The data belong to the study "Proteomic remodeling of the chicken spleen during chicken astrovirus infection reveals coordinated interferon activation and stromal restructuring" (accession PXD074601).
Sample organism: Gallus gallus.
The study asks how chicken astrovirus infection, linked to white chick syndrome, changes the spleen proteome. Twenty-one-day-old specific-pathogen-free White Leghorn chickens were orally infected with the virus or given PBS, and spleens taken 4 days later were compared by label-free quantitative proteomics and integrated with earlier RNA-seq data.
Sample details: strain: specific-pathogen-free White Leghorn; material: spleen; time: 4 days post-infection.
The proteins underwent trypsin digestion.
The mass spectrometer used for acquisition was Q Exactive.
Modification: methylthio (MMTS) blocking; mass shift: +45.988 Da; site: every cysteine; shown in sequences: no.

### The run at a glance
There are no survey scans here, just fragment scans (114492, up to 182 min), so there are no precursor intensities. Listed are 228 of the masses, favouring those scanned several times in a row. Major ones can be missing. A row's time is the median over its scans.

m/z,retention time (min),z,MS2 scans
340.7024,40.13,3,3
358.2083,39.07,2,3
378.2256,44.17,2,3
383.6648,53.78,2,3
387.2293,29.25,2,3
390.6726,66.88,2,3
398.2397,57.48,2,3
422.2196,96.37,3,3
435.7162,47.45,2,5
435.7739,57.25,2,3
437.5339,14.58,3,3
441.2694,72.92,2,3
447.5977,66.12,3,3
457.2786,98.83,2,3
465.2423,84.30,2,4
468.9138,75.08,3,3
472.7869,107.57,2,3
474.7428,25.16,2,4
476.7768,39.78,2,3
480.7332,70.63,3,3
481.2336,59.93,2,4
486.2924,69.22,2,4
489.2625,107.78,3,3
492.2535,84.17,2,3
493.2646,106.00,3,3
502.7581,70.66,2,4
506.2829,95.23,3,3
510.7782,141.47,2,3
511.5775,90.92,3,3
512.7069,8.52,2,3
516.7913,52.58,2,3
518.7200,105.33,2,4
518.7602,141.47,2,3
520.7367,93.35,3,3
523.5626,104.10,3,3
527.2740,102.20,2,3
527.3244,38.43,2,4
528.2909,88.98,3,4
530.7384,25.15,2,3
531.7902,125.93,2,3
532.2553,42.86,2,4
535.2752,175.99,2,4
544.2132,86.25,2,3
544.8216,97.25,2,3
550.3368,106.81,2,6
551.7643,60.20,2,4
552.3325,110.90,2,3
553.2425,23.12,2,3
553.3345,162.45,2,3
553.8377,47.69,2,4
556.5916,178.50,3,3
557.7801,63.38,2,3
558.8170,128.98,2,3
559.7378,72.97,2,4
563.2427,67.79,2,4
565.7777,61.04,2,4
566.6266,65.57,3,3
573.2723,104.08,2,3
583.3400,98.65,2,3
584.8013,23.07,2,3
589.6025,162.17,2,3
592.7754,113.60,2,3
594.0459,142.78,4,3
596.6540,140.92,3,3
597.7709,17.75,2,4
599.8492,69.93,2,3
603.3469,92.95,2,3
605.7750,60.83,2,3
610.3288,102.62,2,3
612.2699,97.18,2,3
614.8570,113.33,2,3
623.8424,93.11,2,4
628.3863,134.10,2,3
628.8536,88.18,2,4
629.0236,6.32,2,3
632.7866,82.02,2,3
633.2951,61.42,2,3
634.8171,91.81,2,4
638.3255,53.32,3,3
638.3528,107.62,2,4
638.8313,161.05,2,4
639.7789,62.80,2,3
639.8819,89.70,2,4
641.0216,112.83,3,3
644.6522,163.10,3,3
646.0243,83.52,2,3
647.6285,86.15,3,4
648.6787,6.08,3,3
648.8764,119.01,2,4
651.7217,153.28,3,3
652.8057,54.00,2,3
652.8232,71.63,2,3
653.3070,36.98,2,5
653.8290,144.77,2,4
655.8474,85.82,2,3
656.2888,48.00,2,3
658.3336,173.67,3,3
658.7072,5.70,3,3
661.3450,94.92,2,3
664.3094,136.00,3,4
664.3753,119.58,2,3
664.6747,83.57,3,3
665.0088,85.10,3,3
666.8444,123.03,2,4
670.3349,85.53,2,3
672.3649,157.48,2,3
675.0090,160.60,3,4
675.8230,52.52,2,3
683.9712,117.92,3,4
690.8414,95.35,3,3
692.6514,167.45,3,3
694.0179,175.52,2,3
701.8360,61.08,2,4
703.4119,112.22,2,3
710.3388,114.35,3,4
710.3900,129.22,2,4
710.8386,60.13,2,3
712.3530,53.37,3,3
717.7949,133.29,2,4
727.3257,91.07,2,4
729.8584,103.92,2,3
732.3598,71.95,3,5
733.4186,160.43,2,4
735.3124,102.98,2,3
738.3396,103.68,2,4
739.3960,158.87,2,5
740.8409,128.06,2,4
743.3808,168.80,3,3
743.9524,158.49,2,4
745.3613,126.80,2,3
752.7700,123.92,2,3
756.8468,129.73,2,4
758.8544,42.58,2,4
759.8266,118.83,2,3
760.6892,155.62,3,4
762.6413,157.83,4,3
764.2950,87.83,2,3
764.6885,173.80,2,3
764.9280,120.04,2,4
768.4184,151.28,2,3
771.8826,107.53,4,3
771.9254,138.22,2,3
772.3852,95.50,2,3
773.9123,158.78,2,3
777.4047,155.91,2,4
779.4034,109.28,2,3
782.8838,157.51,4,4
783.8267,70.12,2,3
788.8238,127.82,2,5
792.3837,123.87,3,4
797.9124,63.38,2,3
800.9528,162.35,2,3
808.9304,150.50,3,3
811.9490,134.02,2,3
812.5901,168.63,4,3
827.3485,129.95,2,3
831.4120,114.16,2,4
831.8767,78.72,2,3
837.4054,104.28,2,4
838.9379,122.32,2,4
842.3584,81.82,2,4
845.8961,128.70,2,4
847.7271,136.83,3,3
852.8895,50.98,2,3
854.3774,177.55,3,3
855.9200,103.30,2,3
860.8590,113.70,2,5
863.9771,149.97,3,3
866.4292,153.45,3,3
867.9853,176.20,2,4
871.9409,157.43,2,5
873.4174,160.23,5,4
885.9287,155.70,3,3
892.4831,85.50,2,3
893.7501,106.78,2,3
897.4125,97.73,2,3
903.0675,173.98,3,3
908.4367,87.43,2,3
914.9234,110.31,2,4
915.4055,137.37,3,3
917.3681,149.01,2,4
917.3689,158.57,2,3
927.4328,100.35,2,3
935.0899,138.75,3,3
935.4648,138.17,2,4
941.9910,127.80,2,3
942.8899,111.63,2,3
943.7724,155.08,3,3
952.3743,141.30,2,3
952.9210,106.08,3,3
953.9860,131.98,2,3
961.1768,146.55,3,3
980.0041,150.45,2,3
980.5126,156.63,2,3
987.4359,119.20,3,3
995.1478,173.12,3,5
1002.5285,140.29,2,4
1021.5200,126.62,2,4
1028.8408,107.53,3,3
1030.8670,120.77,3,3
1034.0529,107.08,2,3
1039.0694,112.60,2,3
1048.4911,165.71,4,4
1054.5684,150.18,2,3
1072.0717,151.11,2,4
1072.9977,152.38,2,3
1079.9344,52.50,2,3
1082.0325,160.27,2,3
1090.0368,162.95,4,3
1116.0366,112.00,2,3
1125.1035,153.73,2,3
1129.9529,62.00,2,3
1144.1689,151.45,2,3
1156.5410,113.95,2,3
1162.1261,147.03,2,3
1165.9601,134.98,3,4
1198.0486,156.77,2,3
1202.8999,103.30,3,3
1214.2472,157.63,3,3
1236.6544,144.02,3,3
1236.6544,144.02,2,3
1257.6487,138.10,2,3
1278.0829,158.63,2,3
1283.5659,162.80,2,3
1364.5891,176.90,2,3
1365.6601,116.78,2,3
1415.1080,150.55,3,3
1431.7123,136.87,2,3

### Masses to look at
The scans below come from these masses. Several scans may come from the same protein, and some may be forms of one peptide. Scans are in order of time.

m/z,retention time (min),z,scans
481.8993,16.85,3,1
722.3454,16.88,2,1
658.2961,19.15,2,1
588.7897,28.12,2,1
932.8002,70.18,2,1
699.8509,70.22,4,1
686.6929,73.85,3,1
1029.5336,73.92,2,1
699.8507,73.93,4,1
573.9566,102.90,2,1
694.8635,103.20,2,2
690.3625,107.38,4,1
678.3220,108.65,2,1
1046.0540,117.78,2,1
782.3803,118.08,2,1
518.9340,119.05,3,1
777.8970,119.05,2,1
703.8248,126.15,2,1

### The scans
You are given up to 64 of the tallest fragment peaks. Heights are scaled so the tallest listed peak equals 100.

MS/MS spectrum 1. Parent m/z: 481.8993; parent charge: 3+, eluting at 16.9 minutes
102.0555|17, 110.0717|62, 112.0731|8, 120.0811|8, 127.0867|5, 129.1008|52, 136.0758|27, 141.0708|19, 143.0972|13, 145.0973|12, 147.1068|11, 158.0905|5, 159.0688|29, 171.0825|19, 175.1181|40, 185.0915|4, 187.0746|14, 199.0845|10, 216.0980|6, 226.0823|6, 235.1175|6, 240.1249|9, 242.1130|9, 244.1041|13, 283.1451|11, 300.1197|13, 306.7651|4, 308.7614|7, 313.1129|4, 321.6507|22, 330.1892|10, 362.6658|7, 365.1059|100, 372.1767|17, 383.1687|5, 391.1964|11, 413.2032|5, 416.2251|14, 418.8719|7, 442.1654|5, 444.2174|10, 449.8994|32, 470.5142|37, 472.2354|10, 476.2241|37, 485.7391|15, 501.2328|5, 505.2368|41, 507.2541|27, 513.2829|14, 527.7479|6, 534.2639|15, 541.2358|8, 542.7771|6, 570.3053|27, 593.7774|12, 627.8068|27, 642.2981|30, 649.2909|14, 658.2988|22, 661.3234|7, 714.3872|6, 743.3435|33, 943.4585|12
Best candidate: KENESITHNTDR - 0.99
Annotation: 175.12 -> y1, 391.20 -> y3, 505.24 -> y4, 642.30 -> y5, 321.65 -> y5++, 743.34 -> y6, 372.18 -> y6++, 943.46 -> y8, 472.24 -> y8++, 593.78 -> y10++, 658.30 -> y11++, 501.23 -> b4, 158.09 -> y1-NH3, 527.75 -> y9-H2O++, 649.29 -> y11-H2O++, 242.11 -> b4-H2O++, 476.22 -> parent-NH3+++, 102.06 -> immonium E, 110.07 -> immonium H

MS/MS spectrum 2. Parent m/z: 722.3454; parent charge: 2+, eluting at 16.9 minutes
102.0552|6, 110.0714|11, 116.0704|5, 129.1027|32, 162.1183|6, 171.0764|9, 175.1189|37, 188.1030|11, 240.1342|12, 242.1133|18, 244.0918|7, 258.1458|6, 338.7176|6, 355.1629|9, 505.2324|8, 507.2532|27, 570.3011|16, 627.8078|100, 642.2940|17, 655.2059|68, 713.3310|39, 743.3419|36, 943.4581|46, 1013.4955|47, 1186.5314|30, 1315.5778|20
The same neutral mass as scan 1, at another charge and at about the same time. The peaks in common include that scan's y1, y4, y5, y6 and y8.
Best candidate: KENESITHNTDR - 0.99
Annotation: 175.12 -> y1, 505.23 -> y4, 642.29 -> y5, 743.34 -> y6, 943.46 -> y8, 1186.53 -> y10, 1315.58 -> y11, 258.15 -> b2, 240.13 -> b2-H2O, 355.16 -> b3-NH3, 713.33 -> parent-H2O++, 244.09 -> EN internal, 102.06 -> immonium E, 110.07 -> immonium H

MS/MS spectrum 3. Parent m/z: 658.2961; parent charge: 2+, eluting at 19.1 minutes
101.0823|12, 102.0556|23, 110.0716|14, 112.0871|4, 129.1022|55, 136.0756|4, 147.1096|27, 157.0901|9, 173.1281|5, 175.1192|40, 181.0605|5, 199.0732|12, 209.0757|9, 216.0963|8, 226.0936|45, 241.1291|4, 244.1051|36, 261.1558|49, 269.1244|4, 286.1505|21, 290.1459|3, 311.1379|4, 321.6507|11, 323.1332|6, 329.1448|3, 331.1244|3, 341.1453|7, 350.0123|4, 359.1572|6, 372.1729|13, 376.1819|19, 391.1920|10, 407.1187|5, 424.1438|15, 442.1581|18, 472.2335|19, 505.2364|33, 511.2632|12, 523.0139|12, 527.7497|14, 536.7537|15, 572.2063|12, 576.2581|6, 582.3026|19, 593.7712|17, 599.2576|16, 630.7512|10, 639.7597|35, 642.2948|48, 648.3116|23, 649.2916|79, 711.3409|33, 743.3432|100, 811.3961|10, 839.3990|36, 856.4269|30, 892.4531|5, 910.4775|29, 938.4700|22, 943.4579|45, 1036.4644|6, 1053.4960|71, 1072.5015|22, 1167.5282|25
Against scan 1, the neutral mass is about 128.10 Da lighter. Recurring here: that scan's y4, y5, y5++, y6, y6++, y8, y8++ and y10++.
Best candidate: ENESITHNTDR - 0.99
Annotation: 175.12 -> y1, 290.15 -> y2, 391.19 -> y3, 505.24 -> y4, 642.29 -> y5, 321.65 -> y5++, 743.34 -> y6, 372.17 -> y6++, 856.43 -> y7, 943.46 -> y8, 472.23 -> y8++, 1072.50 -> y9, 536.75 -> y9++, 593.77 -> y10++, 839.40 -> y7-NH3, 527.75 -> y9-H2O++, 442.16 -> b4-H2O, 102.06 -> a1, 216.10 -> a2, 649.29 -> parent-H2O++, 331.12 -> NES internal, 110.07 -> immonium H, 112.09 -> immonium R-NH3

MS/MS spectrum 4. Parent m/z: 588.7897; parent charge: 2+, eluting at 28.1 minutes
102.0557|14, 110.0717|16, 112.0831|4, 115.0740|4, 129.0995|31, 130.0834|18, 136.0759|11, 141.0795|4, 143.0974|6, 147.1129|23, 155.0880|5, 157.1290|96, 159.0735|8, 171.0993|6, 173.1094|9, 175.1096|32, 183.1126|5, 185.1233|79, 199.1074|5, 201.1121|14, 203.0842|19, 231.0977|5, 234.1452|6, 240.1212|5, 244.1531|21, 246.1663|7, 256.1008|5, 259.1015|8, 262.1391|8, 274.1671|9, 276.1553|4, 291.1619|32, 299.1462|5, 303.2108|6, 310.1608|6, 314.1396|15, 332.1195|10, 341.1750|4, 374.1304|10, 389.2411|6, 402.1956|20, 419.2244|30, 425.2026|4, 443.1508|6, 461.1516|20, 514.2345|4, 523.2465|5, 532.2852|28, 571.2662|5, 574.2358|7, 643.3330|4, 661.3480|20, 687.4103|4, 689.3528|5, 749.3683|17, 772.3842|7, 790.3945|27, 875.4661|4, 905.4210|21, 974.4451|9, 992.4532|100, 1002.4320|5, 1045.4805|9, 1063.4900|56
Best candidate: IASDEEIQGSK - 0.99
Annotation: 147.11 -> y1, 234.15 -> y2, 419.22 -> y4, 661.35 -> y6, 790.39 -> y7, 905.42 -> y8, 992.45 -> y9, 1063.49 -> y10, 402.20 -> y4-NH3, 772.38 -> y7-H2O, 974.45 -> y9-H2O, 1045.48 -> y10-H2O, 523.25 -> y10-H2O++, 461.15 -> SDEE internal, 102.06 -> immonium E

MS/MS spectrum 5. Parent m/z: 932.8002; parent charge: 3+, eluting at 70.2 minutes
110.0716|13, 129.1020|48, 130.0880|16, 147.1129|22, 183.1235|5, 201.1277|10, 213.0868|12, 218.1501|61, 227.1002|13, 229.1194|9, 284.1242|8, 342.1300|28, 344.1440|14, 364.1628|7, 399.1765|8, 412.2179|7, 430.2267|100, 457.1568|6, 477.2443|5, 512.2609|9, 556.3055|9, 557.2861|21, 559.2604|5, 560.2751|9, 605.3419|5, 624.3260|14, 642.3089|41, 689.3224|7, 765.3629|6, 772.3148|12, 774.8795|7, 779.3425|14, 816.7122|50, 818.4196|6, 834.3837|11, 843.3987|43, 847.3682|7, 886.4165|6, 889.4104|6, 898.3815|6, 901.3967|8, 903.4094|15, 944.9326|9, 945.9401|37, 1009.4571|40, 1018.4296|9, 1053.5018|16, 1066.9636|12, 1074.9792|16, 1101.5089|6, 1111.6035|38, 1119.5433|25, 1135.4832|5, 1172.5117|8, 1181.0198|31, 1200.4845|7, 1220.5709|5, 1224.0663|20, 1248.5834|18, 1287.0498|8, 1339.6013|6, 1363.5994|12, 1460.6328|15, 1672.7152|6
Best candidate: RSEAEEAITNFN[Deamidated]GHKPPGSSEPITVK - 0.80
Annotation: 147.11 -> y1, 1111.60 -> y11, 556.31 -> y11++, 886.42 -> b8, 1101.51 -> b10, 1248.58 -> b11, 1363.60 -> b12, 779.34 -> b14++, 843.40 -> b15++, 129.10 -> y1-H2O, 130.09 -> y1-NH3, 834.38 -> b15-H2O++, 110.07 -> immonium H

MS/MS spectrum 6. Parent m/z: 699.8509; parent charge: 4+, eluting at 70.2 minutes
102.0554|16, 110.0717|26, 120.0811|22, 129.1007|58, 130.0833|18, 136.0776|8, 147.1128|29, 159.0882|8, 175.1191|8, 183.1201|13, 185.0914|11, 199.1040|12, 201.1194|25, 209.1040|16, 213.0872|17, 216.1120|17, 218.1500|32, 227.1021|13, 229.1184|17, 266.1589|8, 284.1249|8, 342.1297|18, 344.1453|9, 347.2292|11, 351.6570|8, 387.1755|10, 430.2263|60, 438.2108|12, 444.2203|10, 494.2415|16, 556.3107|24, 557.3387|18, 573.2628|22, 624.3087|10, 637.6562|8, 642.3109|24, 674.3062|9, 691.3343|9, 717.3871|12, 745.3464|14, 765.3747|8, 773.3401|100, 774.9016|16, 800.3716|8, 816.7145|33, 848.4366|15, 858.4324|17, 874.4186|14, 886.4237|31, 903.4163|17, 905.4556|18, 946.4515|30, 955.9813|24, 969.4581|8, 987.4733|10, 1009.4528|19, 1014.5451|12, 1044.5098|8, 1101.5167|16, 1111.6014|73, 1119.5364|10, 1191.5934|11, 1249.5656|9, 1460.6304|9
Best candidate: RSEAEEAITNFN[Deamidated]GHKPPGSSEPITVK - 0.95
Annotation: 147.11 -> y1, 347.23 -> y3, 1014.55 -> y10, 1111.60 -> y11, 556.31 -> y11++, 717.39 -> y14++, 774.90 -> y15++, 848.44 -> y16++, 905.46 -> y17++, 955.98 -> y18++, 637.66 -> y18+++, 444.22 -> b4, 573.26 -> b5, 351.66 -> b6++, 773.34 -> b7, 387.18 -> b7++, 886.42 -> b8, 987.47 -> b9, 494.24 -> b9++, 1101.52 -> b10, 129.10 -> y1-H2O, 969.46 -> b9-H2O, 745.35 -> a7, 858.43 -> a8, 227.10 -> EP internal, 266.16 -> HK internal, 438.21 -> N[Deamidated]GHK internal, 102.06 -> immonium E, 110.07 -> immonium H, 120.08 -> immonium F

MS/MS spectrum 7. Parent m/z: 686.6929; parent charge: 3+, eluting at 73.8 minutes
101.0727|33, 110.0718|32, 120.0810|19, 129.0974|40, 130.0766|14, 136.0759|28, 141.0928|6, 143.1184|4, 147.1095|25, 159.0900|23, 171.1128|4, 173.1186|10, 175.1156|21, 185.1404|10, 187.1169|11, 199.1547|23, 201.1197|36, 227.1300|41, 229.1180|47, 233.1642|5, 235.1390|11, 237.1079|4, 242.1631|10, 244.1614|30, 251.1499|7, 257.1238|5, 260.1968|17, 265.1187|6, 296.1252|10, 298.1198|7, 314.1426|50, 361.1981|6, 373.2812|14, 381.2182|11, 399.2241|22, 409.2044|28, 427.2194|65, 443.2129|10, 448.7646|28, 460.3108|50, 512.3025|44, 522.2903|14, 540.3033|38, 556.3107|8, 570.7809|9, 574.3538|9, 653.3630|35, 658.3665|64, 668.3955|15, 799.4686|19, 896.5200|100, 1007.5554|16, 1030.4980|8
Best candidate: LDVYTQWQQPPQTTKPK - 0.90
Annotation: 244.16 -> y2, 574.35 -> y5, 799.47 -> y7, 896.52 -> y8, 448.76 -> y8++, 229.12 -> b2, 1007.56 -> y9-NH3, 201.12 -> a2, 556.31 -> PQTTK internal, 653.36 -> PPQTTK internal, 136.08 -> immonium Y, 159.09 -> immonium W

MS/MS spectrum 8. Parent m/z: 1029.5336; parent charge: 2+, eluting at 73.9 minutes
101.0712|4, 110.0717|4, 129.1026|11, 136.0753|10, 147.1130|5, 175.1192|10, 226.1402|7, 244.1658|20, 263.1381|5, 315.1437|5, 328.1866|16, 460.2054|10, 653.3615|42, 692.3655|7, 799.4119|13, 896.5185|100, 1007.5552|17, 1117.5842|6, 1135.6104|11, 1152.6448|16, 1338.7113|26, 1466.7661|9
Best candidate: LDVYTQWQQPPQTTKPK - 0.90
Annotation: 147.11 -> y1, 244.17 -> y2, 896.52 -> y8, 1152.64 -> y10, 1338.71 -> y11, 1466.77 -> y12, 328.19 -> b3, 129.10 -> y1-H2O, 1007.56 -> y9-NH3, 1135.61 -> y10-NH3, 263.14 -> VY internal, 315.14 -> QW internal, 653.36 -> PPQTTK internal, 101.07 -> immonium Q, 136.08 -> immonium Y

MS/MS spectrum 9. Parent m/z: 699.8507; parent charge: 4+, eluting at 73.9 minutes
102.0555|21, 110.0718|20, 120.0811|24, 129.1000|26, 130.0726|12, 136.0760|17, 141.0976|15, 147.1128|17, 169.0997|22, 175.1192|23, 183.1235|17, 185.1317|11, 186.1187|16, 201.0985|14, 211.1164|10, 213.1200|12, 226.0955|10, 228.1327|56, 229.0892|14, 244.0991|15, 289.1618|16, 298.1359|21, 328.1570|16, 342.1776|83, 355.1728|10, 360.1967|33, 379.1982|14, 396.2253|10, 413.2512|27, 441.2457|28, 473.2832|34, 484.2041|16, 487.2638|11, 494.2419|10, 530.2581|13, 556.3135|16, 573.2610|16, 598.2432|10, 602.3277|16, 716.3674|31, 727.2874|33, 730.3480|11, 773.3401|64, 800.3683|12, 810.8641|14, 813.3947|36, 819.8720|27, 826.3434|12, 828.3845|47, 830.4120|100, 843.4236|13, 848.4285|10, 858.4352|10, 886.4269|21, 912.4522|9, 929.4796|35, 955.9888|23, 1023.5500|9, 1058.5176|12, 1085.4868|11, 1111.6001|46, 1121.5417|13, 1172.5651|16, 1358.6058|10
Same precursor as scan 6, but 4 min later. Recurring here: that scan's b7, b8, b9++, y1, y11, y11++, y16++ and y18++.
Best candidate: RSEAEEAITNFN[Deamidated]GHKPPGSSEPITVK - 0.80 / RSEAEEAITN[Deamidated]FNGHKPPGSSEPITVK - 0.10
Annotation (first sequence): 147.11 -> y1, 1111.60 -> y11, 556.31 -> y11++, 848.43 -> y16++, 955.99 -> y18++, 573.26 -> b5, 773.34 -> b7, 886.43 -> b8, 494.24 -> b9++, 355.17 -> b3-H2O, 858.44 -> a8, 102.06 -> immonium E, 110.07 -> immonium H, 120.08 -> immonium F

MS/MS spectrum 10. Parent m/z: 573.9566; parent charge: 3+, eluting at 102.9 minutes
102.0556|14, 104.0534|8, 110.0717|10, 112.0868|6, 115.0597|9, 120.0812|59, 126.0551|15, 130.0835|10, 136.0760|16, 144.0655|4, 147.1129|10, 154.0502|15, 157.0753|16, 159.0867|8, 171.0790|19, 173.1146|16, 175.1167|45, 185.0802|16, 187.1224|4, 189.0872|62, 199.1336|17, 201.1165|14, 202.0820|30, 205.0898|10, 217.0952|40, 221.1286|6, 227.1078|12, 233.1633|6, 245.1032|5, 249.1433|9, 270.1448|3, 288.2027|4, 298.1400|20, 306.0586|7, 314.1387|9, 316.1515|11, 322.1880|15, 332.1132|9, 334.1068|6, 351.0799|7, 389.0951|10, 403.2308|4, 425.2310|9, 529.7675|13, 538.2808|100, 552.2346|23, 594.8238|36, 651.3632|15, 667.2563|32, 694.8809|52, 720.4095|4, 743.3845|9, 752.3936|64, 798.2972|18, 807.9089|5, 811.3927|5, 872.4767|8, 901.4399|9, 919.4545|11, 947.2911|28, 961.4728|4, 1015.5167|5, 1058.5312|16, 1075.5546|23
Best candidate: SEDSLIPEEEFLRR - 0.99
Annotation: 175.12 -> y1, 720.41 -> y5, 425.23 -> y6++, 1075.55 -> y8, 538.28 -> y8++, 594.82 -> y9++, 651.36 -> y10++, 694.88 -> y11++, 752.39 -> y12++, 332.11 -> b3, 961.47 -> y7-NH3, 1058.53 -> y8-NH3, 529.77 -> y8-NH3++, 743.38 -> y12-H2O++, 807.91 -> y13-H2O++, 189.09 -> a2, 298.14 -> DSL-H2O internal, 316.15 -> DSL internal, 102.06 -> immonium E, 112.09 -> immonium R-NH3, 120.08 -> immonium F

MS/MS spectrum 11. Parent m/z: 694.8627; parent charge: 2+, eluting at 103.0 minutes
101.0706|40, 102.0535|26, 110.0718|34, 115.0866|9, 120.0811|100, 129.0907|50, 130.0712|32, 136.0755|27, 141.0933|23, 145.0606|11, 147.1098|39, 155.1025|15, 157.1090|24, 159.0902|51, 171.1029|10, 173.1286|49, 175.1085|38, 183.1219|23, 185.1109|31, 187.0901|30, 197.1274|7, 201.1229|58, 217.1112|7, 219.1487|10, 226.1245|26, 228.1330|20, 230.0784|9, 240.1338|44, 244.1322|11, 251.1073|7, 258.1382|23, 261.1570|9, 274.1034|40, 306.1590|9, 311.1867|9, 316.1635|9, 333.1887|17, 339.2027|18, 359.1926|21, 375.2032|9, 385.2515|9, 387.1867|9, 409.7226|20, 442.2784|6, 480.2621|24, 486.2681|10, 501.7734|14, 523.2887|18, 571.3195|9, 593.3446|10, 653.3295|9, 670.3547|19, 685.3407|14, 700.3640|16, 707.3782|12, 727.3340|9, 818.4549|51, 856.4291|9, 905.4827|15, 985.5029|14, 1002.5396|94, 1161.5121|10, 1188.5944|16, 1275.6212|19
Best candidate: ISGEPSPQIFWK - 0.99
Annotation: 333.19 -> y2, 480.26 -> y3, 593.34 -> y4, 818.45 -> y6, 905.48 -> y7, 1002.54 -> y8, 501.77 -> y8++, 1188.59 -> y10, 1275.62 -> y11, 201.12 -> b2, 387.19 -> b4, 316.16 -> y2-NH3, 985.50 -> y8-NH3, 240.13 -> b3-H2O, 173.13 -> a2, 359.19 -> a4, 145.06 -> SG internal, 261.16 -> IF internal, 274.10 -> SGE internal, 339.20 -> PQI internal, 486.27 -> PQIF internal, 523.29 -> PSPQI internal, 670.35 -> PSPQIF internal, 101.07 -> immonium Q, 102.05 -> immonium E, 120.08 -> immonium F, 159.09 -> immonium W

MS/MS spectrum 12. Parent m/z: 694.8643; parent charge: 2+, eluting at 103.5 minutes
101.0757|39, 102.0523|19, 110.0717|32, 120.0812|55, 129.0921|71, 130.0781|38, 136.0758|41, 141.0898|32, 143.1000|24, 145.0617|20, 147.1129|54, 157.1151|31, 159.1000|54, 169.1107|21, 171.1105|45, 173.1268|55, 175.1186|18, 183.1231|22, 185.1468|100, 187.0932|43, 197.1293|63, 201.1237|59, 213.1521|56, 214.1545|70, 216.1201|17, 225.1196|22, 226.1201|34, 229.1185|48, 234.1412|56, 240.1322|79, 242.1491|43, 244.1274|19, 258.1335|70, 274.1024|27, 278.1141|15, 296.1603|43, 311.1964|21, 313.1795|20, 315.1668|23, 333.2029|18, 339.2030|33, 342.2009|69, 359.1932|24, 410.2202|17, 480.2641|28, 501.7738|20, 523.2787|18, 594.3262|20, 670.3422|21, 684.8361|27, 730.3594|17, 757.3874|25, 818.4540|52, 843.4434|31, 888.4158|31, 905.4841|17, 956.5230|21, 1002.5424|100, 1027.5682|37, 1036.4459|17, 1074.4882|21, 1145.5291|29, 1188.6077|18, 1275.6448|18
The same precursor as scan 11. Recurring here: scan 11's b2, y3, y6, y7, y8, y8++, y10 and y11.
Best candidate: ISGEPSPQIFWK - 0.99
Annotation: 147.11 -> y1, 480.26 -> y3, 818.45 -> y6, 905.48 -> y7, 1002.54 -> y8, 501.77 -> y8++, 1188.61 -> y10, 1275.64 -> y11, 201.12 -> b2, 240.13 -> b3-H2O, 173.13 -> a2, 274.10 -> SGE internal, 339.20 -> PQI internal, 120.08 -> immonium F

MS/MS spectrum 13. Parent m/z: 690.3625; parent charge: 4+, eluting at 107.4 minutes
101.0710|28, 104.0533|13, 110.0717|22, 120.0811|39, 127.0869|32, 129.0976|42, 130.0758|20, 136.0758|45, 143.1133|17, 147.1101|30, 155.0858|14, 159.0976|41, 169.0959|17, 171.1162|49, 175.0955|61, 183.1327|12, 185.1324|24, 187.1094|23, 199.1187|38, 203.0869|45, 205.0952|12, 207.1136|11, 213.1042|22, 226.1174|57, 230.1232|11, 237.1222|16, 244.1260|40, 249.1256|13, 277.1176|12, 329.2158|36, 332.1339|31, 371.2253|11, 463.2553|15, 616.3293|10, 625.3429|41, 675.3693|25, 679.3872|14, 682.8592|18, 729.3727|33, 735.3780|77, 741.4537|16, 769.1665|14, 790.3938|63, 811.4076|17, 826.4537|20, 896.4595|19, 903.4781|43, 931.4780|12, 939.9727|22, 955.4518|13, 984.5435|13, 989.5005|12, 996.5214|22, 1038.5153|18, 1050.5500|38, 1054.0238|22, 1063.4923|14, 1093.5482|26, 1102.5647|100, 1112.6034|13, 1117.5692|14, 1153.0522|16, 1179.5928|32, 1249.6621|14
Best candidate: VSGLPTPDLSWQLN[Deamidated]GRPIRPDSSHK - 0.90
Annotation: 147.11 -> y1, 1249.66 -> y11, 625.34 -> y11++, 682.86 -> y12++, 896.46 -> y15++, 939.97 -> y16++, 996.52 -> y17++, 1054.02 -> y18++, 1102.56 -> y19++, 735.38 -> y19+++, 187.11 -> b2, 244.13 -> b3, 616.33 -> y11-H2O++, 931.48 -> y16-NH3++, 1093.55 -> y19-H2O++, 169.10 -> b2-H2O, 226.12 -> b3-H2O, 101.07 -> immonium Q, 110.07 -> immonium H

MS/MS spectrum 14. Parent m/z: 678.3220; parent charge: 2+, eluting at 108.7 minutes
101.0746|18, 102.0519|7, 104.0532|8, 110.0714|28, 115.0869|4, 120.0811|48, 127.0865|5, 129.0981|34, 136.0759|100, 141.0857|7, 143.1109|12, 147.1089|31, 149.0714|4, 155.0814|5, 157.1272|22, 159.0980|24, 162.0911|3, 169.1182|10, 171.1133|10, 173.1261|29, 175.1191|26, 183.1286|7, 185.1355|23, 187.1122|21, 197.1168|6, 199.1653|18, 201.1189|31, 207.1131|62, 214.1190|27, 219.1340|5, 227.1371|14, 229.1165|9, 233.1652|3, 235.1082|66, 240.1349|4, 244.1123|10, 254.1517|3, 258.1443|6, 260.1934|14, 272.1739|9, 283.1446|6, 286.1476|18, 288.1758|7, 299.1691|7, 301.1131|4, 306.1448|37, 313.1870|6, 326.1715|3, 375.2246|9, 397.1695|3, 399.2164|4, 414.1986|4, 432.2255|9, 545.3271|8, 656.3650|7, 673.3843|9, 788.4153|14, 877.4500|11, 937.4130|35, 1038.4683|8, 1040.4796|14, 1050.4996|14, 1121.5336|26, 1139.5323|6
Best candidate: YAALCDQGLDIK - 0.99
Annotation: 260.19 -> y2, 375.22 -> y3, 545.33 -> y5, 673.38 -> y6, 788.42 -> y7, 937.41 -> y8, 1050.50 -> y9, 1121.53 -> y10, 235.11 -> b2, 306.14 -> b3, 656.37 -> y6-NH3, 207.11 -> a2, 299.17 -> QGL internal, 301.11 -> DQG internal, 414.20 -> DQGL internal, 136.08 -> immonium Y

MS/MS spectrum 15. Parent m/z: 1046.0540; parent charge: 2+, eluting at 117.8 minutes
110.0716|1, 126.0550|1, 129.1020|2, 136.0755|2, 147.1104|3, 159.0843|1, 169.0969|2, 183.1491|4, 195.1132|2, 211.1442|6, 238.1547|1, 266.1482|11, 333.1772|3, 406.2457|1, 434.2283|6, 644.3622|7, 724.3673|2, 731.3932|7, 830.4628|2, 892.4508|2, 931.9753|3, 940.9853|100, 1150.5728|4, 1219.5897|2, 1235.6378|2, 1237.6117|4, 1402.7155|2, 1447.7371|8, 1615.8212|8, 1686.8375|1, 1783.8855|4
Best candidate: PLPPAPAPDEYLVSPITGEK - 0.99
Annotation: 147.11 -> y1, 333.18 -> y3, 434.23 -> y4, 644.36 -> y6, 731.39 -> y7, 830.46 -> y8, 1235.64 -> y11, 724.37 -> y13++, 1615.82 -> y15, 1686.84 -> y16, 1783.89 -> y17, 892.45 -> y17++, 940.99 -> y18++, 211.14 -> b2, 1447.74 -> b14, 129.10 -> y1-H2O, 931.98 -> y18-H2O++, 183.15 -> a2, 169.10 -> PA internal, 195.11 -> PP internal, 266.15 -> PPA internal, 136.08 -> immonium Y

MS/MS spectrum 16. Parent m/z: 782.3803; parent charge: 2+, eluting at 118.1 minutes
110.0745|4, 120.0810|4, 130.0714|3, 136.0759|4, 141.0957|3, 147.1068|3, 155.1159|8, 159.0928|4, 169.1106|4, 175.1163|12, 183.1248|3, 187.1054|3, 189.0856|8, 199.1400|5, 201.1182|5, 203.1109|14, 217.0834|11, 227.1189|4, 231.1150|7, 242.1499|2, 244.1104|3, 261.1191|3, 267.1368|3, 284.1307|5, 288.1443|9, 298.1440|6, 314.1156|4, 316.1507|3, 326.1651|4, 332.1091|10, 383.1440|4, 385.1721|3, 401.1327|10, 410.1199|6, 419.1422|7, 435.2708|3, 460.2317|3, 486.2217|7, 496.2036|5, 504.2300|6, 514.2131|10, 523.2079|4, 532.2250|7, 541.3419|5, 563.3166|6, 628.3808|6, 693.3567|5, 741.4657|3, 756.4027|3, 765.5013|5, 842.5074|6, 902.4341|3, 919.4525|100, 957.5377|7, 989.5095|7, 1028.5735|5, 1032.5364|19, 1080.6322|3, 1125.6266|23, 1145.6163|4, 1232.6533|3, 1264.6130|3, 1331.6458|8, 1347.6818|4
Compared with scan 10, the neutral mass is about 156.10 Da lighter. Shared peaks include scan 10's b3 and y1. Moved by the same mass, divided by the ion's charge: that scan's y8 to 919.45 (y7 here), y8++ to 460.23 (y7++ here).
Best candidate: SEDSLIPEEEFLR - 0.99
Annotation: 175.12 -> y1, 435.27 -> y3, 693.36 -> y5, 919.45 -> y7, 460.23 -> y7++, 1032.54 -> y8, 1145.62 -> y9, 1232.65 -> y10, 1347.68 -> y11, 217.08 -> b2, 332.11 -> b3, 419.14 -> b4, 532.23 -> b5, 902.43 -> y7-NH3, 401.13 -> b4-H2O, 514.21 -> b5-H2O, 189.09 -> a2, 504.23 -> a5, 316.15 -> DSL internal, 120.08 -> immonium F

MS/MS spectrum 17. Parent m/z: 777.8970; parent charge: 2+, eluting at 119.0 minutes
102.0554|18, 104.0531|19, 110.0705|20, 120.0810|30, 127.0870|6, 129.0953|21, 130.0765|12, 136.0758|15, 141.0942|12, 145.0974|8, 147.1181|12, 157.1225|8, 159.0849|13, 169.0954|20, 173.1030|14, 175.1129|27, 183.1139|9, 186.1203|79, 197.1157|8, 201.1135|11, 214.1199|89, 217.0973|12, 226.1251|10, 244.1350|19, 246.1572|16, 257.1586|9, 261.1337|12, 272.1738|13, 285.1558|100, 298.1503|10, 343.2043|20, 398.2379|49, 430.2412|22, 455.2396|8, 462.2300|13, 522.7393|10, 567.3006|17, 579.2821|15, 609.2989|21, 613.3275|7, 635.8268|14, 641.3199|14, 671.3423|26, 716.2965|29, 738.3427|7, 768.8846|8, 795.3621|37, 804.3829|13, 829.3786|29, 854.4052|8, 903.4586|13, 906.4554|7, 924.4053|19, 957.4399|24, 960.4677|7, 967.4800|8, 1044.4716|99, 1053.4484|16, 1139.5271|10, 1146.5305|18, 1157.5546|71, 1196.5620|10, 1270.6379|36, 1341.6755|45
Best candidate: NVALLSQLCHSPAR - 0.99
Annotation: 246.16 -> y2, 430.24 -> y4, 567.30 -> y5, 716.30 -> y6, 829.38 -> y7, 957.44 -> y8, 1044.47 -> y9, 522.74 -> y9++, 1157.55 -> y10, 579.28 -> y10++, 1270.64 -> y11, 635.83 -> y11++, 1341.68 -> y12, 671.34 -> y12++, 214.12 -> b2, 285.16 -> b3, 398.24 -> b4, 257.16 -> a3, 169.10 -> PA internal, 110.07 -> immonium H
Another precursor seems to contribute: AFVHWYVGEGMEEGEFSEAR/3 at m/z 777.34, with 455.24 -> b4, 462.23 -> y4, 609.30 -> y5, 641.32 -> b5, 738.34 -> y6, 795.36 -> y7, 804.38 -> b6, 924.41 -> y8, 960.47 -> b8, 1053.45 -> y9, 1146.53 -> b10

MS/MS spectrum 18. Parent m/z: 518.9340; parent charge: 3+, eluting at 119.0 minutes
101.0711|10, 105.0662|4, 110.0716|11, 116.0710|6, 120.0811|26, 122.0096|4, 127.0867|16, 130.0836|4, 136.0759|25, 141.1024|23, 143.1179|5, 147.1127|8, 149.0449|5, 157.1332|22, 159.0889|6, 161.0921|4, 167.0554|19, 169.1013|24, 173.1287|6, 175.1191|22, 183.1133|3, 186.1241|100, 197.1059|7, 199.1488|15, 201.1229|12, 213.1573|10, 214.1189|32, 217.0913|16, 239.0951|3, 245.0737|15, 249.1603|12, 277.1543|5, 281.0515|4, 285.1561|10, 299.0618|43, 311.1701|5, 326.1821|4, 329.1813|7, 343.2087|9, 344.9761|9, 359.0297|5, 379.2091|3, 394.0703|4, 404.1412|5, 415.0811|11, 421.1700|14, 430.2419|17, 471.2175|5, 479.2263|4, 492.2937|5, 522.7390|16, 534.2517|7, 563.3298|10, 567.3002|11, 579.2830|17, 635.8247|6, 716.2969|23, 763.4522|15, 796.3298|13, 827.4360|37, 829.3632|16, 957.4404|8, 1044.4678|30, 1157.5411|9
Same neutral mass as scan 17, at another charge and at about the same time. The peaks in common include that scan's y4, y5, y6, y8, y9, y9++, y10++ and y11++.
Best candidate: NVALLSQLCHSPAR - 0.99
Annotation: 175.12 -> y1, 343.21 -> y3, 430.24 -> y4, 567.30 -> y5, 716.30 -> y6, 957.44 -> y8, 479.23 -> y8++, 1044.47 -> y9, 522.74 -> y9++, 579.28 -> y10++, 635.82 -> y11++, 214.12 -> b2, 285.16 -> b3, 326.18 -> y3-NH3, 186.12 -> a2, 311.17 -> LSQ-H2O internal, 329.18 -> LSQ internal, 101.07 -> immonium Q, 110.07 -> immonium H

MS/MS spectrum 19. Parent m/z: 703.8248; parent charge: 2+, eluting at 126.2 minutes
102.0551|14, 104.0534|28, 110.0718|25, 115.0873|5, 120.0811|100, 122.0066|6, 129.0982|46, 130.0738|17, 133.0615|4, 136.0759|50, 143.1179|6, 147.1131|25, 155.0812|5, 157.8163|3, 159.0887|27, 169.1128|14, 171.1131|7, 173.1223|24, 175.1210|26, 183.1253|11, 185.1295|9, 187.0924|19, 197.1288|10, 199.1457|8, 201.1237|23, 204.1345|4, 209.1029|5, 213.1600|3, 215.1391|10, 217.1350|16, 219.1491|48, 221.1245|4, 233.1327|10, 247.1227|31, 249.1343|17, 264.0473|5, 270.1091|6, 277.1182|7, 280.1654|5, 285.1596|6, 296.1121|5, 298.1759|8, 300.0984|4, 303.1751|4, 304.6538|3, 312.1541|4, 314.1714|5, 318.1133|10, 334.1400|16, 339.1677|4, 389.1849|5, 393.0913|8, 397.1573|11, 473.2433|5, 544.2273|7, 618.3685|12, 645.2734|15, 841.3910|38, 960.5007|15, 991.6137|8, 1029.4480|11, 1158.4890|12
Best candidate: VFEGMPVTFTCK via the M+2 peak - 0.99
Annotation: 147.11 -> y1, 296.11 -> y2, 397.16 -> y3, 544.23 -> y4, 645.27 -> y5, 841.39 -> y7, 1029.45 -> y9, 1158.49 -> y10, 219.15 -> a2, 280.17 -> PVT-H2O internal, 298.18 -> PVT internal, 318.11 -> EGM internal, 334.14 -> FEG internal, 102.06 -> immonium E, 104.05 -> immonium M, 120.08 -> immonium F

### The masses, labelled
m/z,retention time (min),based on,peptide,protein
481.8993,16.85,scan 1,KENESITHNTDR,PALLD
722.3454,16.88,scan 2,KENESITHNTDR,PALLD
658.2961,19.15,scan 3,ENESITHNTDR,PALLD
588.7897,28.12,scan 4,IASDEEIQGSK,PALLD
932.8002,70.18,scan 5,RSEAEEAITNFN[Deamidated]GHKPPGSSEPITVK (uncertain),"ELAVL1, if the peptide is right"
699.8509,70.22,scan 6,RSEAEEAITNFN[Deamidated]GHKPPGSSEPITVK,ELAVL1
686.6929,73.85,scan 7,LDVYTQWQQPPQTTKPK,PALLD
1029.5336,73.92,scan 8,LDVYTQWQQPPQTTKPK,PALLD
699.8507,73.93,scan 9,RSEAEEAITNFN[Deamidated]GHKPPGSSEPITVK (uncertain),ELAVL1
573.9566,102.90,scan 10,SEDSLIPEEEFLRR,SF3A1
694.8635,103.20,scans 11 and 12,ISGEPSPQIFWK,PALLD
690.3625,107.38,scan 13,VSGLPTPDLSWQLN[Deamidated]GRPIRPDSSHK,PALLD
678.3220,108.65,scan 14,YAALCDQGLDIK,PALLD
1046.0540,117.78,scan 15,PLPPAPAPDEYLVSPITGEK,SF3A1
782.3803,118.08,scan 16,SEDSLIPEEEFLR,SF3A1
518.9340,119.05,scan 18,NVALLSQLCHSPAR,ELAVL1
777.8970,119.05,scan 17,NVALLSQLCHSPAR,ELAVL1
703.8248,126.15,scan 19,VFEGMPVTFTCK via the M+2 peak,PALLD

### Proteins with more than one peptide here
- Scans 1, 2, 3, 4, 7, 8, 11, 12, 13, 14 and 19: 8 peptides of Palladin (PALLD, A0A8V0Y1W4). These scans cover residues 906-916, 1045-1056, 1191-1215, 1290-1313, 1356-1372 and 1381-1392 of its 1416 residues.
- Scans 6, 9, 17 and 18: 2 peptides of ELAV-like protein (ELAVL1, A0A8V1AJ77). These scans cover residues 163-188 and 198-211 of its 370 residues. Scan 5 may belong here too.
- Scans 10, 15 and 16: 3 peptides of Splicing factor 3A subunit 1 (SF3A1, F1NU16). These scans cover residues 397-416 and 684-697 of its 790 residues.